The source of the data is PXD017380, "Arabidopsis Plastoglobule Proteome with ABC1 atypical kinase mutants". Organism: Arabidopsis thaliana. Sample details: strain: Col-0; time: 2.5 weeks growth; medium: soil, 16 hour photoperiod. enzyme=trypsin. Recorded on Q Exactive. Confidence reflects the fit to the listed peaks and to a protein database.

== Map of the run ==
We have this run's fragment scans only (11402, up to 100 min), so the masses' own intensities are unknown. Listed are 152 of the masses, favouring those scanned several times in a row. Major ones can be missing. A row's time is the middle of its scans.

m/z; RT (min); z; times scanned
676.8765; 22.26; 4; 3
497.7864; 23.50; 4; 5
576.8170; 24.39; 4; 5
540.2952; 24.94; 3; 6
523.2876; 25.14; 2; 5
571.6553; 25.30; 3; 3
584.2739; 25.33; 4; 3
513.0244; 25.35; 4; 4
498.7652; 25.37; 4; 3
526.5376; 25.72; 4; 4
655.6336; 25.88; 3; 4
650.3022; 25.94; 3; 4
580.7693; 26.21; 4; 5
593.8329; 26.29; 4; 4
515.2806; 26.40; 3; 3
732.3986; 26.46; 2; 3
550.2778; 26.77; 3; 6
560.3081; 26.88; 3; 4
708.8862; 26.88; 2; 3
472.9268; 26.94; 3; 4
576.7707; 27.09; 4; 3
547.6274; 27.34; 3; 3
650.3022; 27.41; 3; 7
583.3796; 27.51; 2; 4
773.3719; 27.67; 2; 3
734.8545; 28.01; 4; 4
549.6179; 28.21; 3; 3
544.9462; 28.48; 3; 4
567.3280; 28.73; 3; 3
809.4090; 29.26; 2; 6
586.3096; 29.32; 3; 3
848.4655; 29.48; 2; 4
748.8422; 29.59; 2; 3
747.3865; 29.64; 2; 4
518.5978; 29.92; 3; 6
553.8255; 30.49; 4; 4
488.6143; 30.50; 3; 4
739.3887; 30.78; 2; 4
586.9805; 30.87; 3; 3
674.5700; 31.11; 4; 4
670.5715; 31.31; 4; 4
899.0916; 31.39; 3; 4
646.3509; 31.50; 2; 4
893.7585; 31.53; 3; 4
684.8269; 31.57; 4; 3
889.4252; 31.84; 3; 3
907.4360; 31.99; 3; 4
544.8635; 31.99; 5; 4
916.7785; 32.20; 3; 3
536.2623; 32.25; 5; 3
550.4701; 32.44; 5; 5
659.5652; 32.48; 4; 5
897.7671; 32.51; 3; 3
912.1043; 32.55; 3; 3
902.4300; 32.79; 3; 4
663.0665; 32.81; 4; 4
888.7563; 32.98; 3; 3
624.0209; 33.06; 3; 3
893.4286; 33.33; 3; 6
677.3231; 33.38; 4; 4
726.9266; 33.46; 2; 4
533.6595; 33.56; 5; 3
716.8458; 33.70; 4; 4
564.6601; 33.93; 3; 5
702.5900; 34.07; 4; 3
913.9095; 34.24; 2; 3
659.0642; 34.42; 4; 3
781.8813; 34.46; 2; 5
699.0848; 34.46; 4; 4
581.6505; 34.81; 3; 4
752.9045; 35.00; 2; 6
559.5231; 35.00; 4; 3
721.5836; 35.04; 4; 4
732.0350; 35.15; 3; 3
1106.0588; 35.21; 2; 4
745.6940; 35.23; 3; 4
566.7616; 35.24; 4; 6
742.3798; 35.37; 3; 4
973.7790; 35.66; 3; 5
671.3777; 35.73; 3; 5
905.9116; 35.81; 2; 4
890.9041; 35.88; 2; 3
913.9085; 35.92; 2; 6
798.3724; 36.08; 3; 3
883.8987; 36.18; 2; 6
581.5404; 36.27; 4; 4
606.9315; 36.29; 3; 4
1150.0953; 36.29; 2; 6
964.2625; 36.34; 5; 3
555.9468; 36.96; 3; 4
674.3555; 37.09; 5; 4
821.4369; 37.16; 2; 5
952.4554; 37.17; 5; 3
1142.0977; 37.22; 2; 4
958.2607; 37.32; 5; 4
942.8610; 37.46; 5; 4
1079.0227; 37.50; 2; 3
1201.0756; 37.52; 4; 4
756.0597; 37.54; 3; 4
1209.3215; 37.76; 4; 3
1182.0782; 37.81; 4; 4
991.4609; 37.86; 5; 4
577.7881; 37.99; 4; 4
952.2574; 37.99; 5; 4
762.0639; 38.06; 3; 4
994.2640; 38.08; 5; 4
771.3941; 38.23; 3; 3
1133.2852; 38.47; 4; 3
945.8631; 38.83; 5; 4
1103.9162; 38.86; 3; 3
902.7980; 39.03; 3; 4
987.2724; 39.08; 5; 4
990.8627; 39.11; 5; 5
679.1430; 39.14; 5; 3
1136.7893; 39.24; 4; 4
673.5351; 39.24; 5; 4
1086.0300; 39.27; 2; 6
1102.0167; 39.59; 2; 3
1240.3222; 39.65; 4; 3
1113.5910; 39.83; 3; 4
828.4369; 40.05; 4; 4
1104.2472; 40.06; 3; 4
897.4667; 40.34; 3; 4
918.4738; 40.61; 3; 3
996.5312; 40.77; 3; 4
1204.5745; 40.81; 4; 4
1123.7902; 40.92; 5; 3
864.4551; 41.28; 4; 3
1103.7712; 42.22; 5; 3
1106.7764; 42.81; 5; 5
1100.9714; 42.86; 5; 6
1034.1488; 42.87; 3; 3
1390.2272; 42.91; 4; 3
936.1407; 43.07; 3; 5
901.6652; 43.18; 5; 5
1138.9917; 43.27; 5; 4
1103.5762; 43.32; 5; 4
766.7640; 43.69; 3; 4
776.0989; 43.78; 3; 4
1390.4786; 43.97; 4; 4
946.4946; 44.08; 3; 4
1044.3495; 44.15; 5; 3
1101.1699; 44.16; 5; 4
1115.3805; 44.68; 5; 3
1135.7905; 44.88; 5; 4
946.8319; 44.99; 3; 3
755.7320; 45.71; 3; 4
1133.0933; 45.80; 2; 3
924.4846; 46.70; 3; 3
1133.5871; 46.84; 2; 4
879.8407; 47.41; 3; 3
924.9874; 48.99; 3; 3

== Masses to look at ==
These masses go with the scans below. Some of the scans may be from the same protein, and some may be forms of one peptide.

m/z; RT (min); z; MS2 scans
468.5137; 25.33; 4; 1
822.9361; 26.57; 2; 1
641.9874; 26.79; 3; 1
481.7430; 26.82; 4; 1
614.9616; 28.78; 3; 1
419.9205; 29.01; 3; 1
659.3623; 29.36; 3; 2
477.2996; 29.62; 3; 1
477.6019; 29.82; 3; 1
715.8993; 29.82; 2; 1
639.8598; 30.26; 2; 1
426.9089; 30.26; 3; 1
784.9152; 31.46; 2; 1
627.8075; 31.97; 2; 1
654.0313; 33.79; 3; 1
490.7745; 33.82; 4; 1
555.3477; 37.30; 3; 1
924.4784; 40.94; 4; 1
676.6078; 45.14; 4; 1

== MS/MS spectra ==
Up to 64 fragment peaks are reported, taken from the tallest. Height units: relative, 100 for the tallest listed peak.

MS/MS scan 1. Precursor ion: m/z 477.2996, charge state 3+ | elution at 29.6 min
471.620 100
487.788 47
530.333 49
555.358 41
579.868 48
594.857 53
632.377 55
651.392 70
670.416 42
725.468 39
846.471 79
Fragment ions:
y6+: 670.416
y11++: 594.857
y12++: 651.392
b6+: 632.377
b9++: 487.788
precursor-NH3+++: 471.620
Suggested sequence: KLYGGIKDVLVPK
Estimated probability: 90%

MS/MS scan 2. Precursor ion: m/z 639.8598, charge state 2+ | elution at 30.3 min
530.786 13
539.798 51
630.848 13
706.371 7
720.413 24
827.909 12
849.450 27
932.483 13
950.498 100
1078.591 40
Fragment ions:
y6+: 720.413
y7+: 849.450
y8+: 950.498
y9+: 1078.591
y9++: 539.798
b6+: 706.371
y8-H2O+: 932.483
precursor-H2O++: 630.848
Suggested sequence: SLKTEFQNLAK
Estimated probability: 99%

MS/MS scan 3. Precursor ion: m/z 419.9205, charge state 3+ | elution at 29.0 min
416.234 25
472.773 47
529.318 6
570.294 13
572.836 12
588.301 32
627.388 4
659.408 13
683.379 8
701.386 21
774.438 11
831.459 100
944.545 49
Fragment ions:
y6+: 659.408
y7+: 774.438
y8+: 831.459
y8++: 416.234
y9+: 944.545
y9++: 472.773
y10++: 529.318
y11++: 572.836
Suggested sequence: ISIIGDSSKLPK
Estimated probability: 99%

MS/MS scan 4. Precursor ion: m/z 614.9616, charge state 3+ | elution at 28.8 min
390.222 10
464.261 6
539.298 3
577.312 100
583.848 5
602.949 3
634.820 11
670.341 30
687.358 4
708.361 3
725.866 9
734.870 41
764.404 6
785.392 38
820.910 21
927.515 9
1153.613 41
Fragment ions:
y8+: 927.515
y8++: 464.261
y10+: 1153.613
y10++: 577.312
y11++: 634.820
y12++: 670.341
y13++: 734.870
y14++: 785.392
y15++: 820.910
y13-H2O++: 725.866
internal PEGRV: 539.298
Suggested sequence: SDATEADPEGRVPQWGK
Estimated probability: 90%

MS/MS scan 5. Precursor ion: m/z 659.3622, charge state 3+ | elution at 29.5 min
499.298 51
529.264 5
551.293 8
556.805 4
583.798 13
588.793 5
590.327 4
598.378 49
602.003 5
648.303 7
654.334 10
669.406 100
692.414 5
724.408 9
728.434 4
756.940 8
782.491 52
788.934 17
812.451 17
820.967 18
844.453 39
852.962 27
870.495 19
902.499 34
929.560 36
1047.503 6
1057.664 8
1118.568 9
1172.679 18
Fragment ions:
y5+: 499.298
y6+: 598.378
y7+: 669.406
y8+: 782.491
y9+: 929.560
y10+: 1057.664
y11+: 1172.679
y13++: 724.408
y14++: 788.934
y16++: 902.499
y16+++: 602.003
b5+: 529.264
b9+: 1047.503
b11++: 654.334
b16++: 852.962
y13-CH4SO++: 692.414
y16-CH4SO++: 870.495
b10-H2O++: 588.793
b16-NH3++: 844.453
Suggested sequence: ATVQEM[+15.9949]KDKFIAVGLGPR
Estimated probability: 99%

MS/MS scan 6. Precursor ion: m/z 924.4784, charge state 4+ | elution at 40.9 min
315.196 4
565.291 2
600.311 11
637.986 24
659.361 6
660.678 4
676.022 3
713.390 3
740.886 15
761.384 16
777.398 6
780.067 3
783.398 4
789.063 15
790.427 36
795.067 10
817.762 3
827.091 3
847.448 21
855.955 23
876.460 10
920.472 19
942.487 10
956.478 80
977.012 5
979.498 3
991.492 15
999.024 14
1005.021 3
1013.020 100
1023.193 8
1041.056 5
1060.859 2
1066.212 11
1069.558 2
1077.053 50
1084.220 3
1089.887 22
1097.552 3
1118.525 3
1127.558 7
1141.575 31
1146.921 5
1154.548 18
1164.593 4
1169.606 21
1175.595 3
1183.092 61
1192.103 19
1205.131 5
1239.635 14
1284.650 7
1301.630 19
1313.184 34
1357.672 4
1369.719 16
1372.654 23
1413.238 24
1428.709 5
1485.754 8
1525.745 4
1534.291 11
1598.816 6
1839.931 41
Fragment ions:
y6+: 600.311
y7+: 713.390
y8+: 876.460
y9+: 991.492
y10+: 1154.548
y11+: 1301.630
y12+: 1372.654
y13+: 1485.754
y16+: 1839.931
y16++: 920.472
y18++: 1041.056
y20++: 1169.606
y20+++: 780.067
y21++: 1205.131
y23++: 1313.184
y24++: 1369.719
y25++: 1413.238
y25+++: 942.487
y27++: 1534.291
y27+++: 1023.193
y28++: 1598.816
y28+++: 1066.212
y29+++: 1089.887
b14+: 1357.672
b19++: 977.012
b31+++: 1127.558
b15-H2O+: 1525.745
Suggested sequence: VSAGLAENQSLSEAWAKIPEKLAFYDYIGNNPAK
Estimated probability: 99%

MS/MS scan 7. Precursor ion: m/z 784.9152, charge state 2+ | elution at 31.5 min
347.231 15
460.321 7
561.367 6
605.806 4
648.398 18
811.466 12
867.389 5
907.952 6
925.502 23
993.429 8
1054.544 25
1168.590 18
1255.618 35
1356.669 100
Fragment ions:
y3+: 347.231
y4+: 460.321
y5+: 561.367
y6+: 648.398
y7+: 811.466
y8+: 925.502
y9+: 1054.544
y10+: 1168.590
y11+: 1255.618
y12+: 1356.669
Suggested sequence: IVTSNENYSTILSK
Estimated probability: 99%

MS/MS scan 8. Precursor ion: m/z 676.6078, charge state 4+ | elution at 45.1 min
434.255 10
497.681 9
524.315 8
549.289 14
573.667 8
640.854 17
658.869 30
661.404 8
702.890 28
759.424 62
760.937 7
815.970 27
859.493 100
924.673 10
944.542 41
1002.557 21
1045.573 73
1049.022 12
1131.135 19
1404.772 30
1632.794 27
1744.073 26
Fragment ions:
y4+: 434.255
y5+: 549.289
y9++: 524.315
y12+: 1404.772
y12++: 702.890
y13++: 759.424
y14++: 815.970
y15++: 859.493
y17++: 944.542
y19++: 1045.573
Suggested sequence: AENEGLSDGLSLIEEVKKEIDSISK
Estimated probability: 90%

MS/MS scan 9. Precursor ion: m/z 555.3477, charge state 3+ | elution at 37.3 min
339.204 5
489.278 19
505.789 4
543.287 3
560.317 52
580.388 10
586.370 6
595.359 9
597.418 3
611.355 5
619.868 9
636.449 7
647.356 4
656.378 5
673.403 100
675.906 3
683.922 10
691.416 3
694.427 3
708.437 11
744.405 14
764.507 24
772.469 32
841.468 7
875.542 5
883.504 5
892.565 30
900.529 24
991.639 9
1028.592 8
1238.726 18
Fragment ions:
y4+: 489.278
y5+: 560.317
y6+: 673.403
y7+: 772.469
y8+: 900.529
y9+: 1028.592
y11+: 1238.726
y11++: 619.868
y12++: 683.922
b6+: 636.449
b7+: 764.507
b8+: 892.565
b9+: 991.639
y5-NH3+: 543.287
y6-NH3+: 656.378
y8-NH3+: 883.504
y9-H2O++: 505.789
y11-NH3++: 611.355
b8-NH3+: 875.542
internal PLQ: 339.204
Suggested sequence: ALIKPLQQVLANSLR
Estimated probability: 99%

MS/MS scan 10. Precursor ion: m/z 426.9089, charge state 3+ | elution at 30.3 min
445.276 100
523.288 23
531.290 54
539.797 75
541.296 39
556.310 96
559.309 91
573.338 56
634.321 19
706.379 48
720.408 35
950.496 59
The same neutral mass as scan 2, at another charge and at about the same time. The peaks in common include scan 2's b6+, y6+, y8+ and y9++.
Fragment ions:
y4+: 445.276
y5+: 573.338
y6+: 720.408
y8+: 950.496
y9++: 539.797
b5+: 559.309
b6+: 706.379
b9++: 531.290
y5-NH3+: 556.310
b5-H2O+: 541.296
Suggested sequence: SLKTEFQNLAK
Estimated probability: 99%

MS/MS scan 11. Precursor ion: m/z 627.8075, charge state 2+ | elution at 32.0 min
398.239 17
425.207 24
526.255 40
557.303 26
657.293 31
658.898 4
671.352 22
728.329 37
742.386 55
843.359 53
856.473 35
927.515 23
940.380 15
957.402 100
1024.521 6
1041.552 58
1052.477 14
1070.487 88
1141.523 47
Fragment ions:
y3+: 425.207
y4+: 526.255
y5+: 657.293
y6+: 728.329
y7+: 843.359
y8+: 957.402
y9+: 1070.487
y10+: 1141.523
y8-NH3+: 940.380
y9-H2O+: 1052.477
Suggested sequence: LALNDAMTYDK
Estimated probability: 99%
Looks chimeric with: VINALANPIDGR [z=2] - b4+ 398.239, y5+ 557.303, y6+ 671.352, y7+ 742.386

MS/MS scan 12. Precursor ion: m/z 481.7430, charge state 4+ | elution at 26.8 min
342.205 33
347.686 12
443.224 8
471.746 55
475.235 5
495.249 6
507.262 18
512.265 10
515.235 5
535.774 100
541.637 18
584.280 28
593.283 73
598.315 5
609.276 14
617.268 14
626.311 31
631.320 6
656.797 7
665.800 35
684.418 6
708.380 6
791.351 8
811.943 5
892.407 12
Fragment ions:
y6++: 342.205
y8++: 443.224
y9++: 471.746
y10++: 507.262
y11++: 535.774
y12++: 593.283
b5+: 512.265
b6+: 626.311
y12-H2O++: 584.280
b6-NH3+: 609.276
a6+: 598.315
Suggested sequence: GGHIFNIDGAGSDGRPTPR
Estimated probability: 90%

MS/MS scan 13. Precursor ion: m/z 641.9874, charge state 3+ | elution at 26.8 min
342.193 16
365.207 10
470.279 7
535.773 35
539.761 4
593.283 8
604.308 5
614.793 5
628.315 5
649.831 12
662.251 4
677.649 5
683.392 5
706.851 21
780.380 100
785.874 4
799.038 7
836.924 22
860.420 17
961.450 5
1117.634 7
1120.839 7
Fragment ions:
y4+: 470.279
y6+: 683.392
y11++: 535.773
y12++: 593.283
y13++: 649.831
y14++: 706.851
y15++: 780.380
y16++: 836.924
Suggested sequence: GGHIFNIDGAGSDGRPTPR
Estimated probability: 90%

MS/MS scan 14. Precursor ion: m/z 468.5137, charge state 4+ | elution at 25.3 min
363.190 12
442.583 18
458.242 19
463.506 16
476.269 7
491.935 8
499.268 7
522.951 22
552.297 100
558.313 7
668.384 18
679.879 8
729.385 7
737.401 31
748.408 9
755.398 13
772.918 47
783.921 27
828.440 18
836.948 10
Fragment ions:
y3+: 363.190
y4+: 476.269
y11++: 679.879
y12++: 737.401
y12+++: 491.935
y13++: 772.918
y14++: 836.948
y14-NH3++: 828.440
Suggested sequence: VVQADEENRKLILSEK
Estimated probability: 90%

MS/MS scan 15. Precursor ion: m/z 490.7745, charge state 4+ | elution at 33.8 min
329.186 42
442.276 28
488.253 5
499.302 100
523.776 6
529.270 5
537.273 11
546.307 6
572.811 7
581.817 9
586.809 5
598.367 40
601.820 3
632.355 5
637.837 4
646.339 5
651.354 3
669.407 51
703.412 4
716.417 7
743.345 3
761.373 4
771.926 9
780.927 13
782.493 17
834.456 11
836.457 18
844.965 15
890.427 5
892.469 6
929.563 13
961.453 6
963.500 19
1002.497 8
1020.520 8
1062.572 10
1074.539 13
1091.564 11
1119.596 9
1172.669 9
Relative to scan 5, the neutral mass is about 16.00 Da lighter. Recurring here: that scan's b5+, y5+, y6+, y7+, y8+, y9+ and y11+. Moved by the same mass, divided by the ion's charge: that scan's b11++ to 646.339, b16++ to 844.965, y13++ to 716.417, y14++ to 780.927.
Fragment ions:
y4+: 442.276
y5+: 499.302
y6+: 598.367
y7+: 669.407
y8+: 782.493
y9+: 929.563
y11+: 1172.669
y13++: 716.417
y14++: 780.927
b5+: 529.270
b11++: 646.339
b16++: 844.965
y14-H2O++: 771.926
b11-NH3++: 637.837
b16-NH3++: 836.457
internal TVQ: 329.186
Suggested sequence: ATVQEMKDKFIAVGLGPR
Estimated probability: 99%

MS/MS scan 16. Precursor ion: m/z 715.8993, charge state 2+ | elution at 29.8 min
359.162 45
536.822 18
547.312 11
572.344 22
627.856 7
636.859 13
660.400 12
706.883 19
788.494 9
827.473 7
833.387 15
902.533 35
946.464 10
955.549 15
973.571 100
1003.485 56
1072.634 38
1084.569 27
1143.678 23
Fragment ions:
y5+: 547.312
y6+: 660.400
y7+: 788.494
y8+: 902.533
y9+: 973.571
y10+: 1072.634
y10++: 536.822
y11+: 1143.678
y11++: 572.344
y12++: 636.859
b4+: 359.162
b11+: 1084.569
y9-H2O+: 955.549
y12-H2O++: 627.856
precursor-H2O++: 706.883
Suggested sequence: GTEAVANKLAELSK
Estimated probability: 99%

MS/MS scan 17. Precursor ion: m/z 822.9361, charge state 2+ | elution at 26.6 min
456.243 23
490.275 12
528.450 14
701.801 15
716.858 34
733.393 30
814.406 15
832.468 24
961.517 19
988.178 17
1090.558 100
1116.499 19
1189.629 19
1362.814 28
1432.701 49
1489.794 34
Fragment ions:
y6+: 733.393
y7+: 832.468
y8+: 961.517
y9+: 1090.558
y10+: 1189.629
y12+: 1432.701
y12++: 716.858
b4+: 456.243
precursor-NH3++: 814.406
Suggested sequence: VINEVEEVTKNNTR
Estimated probability: 90%

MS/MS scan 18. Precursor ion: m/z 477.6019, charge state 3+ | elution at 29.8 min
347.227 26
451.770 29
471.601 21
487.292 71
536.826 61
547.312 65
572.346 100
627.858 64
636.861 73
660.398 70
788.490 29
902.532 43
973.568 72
The same neutral mass as scan 16, in a different charge state and at about the same time. Shared peaks include scan 16's y5+, y6+, y7+, y8+, y9+, y10++, y11++ and y12++.
Fragment ions:
y3+: 347.227
y5+: 547.312
y6+: 660.398
y7+: 788.490
y8+: 902.532
y8++: 451.770
y9+: 973.568
y9++: 487.292
y10++: 536.826
y11++: 572.346
y12++: 636.861
y12-H2O++: 627.858
precursor-H2O+++: 471.601
Suggested sequence: GTEAVANKLAELSK
Estimated probability: 99%

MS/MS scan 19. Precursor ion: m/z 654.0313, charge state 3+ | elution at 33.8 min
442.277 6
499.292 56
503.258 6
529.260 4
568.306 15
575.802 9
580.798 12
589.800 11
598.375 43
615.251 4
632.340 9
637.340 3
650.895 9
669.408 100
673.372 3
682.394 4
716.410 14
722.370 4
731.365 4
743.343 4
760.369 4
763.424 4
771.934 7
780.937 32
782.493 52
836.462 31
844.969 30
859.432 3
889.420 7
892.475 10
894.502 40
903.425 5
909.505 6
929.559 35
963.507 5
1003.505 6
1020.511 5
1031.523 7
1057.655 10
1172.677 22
The same neutral mass as scan 15, at another charge and at about the same time. Shared peaks include scan 15's y5+, y6+, y7+, y8+, y9+, y11+, y13++ and y14++.
Fragment ions:
y4+: 442.277
y5+: 499.292
y6+: 598.375
y7+: 669.408
y8+: 782.493
y9+: 929.559
y10+: 1057.655
y11+: 1172.677
y12++: 650.895
y13++: 716.410
y14++: 780.937
y16++: 894.502
b5+: 529.260
b8+: 903.425
b9+: 1031.523
b10++: 589.800
b16++: 844.969
y14-H2O++: 771.934
y15-NH3++: 836.462
b10-H2O++: 580.798
b11-H2O++: 637.340
Suggested sequence: ATVQEMKDKFIAVGLGPR
Estimated probability: 99%

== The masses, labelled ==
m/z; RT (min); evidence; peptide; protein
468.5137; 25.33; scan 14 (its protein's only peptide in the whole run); VVQADEENRKLILSEK; SRRP1 (rests on one peptide)
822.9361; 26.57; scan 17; VINEVEEVTKNNTR; At5g58770
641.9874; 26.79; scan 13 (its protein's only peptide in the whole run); GGHIFNIDGAGSDGRPTPR; NOL (rests on one peptide)
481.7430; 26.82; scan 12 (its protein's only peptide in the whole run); GGHIFNIDGAGSDGRPTPR; NOL (rests on one peptide)
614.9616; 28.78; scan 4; SDATEADPEGRVPQWGK; TL29
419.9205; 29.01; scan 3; ISIIGDSSKLPK; At5g58770
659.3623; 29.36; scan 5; ATVQEM[+15.9949]KDKFIAVGLGPR; TL29
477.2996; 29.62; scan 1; KLYGGIKDVLVPK; At1g71810
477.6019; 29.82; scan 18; GTEAVANKLAELSK; At1g56190
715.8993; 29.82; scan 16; GTEAVANKLAELSK; At1g56190
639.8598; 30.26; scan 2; SLKTEFQNLAK; At5g58770
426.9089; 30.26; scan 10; SLKTEFQNLAK; At5g58770
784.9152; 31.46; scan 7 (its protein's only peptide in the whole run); IVTSNENYSTILSK; At2g25830 (rests on one peptide)
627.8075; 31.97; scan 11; LALNDAMTYDK; TL29
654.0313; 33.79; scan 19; ATVQEMKDKFIAVGLGPR; TL29
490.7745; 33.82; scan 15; ATVQEMKDKFIAVGLGPR; TL29
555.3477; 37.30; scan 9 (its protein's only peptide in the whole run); ALIKPLQQVLANSLR; ACR11 (rests on one peptide)
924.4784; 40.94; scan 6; VSAGLAENQSLSEAWAKIPEKLAFYDYIGNNPAK; psbB
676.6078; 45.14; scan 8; AENEGLSDGLSLIEEVKKEIDSISK; TL29

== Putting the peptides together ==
- Scans 2, 3, 10 and 17: 3 peptides of Dehydrodolichyl diphosphate synthase 2 (At5g58770, Q56Y11). These scans cover residues 152-162, 167-178 and 183-196 of its 310 residues.
- Scans 4, 5, 8, 11, 15 and 19: 4 peptides of Thylakoid lumenal 29 kDa protein, chloroplastic (TL29, P82281). These scans cover residues 119-129, 149-173 and 233-267 of its 349 residues.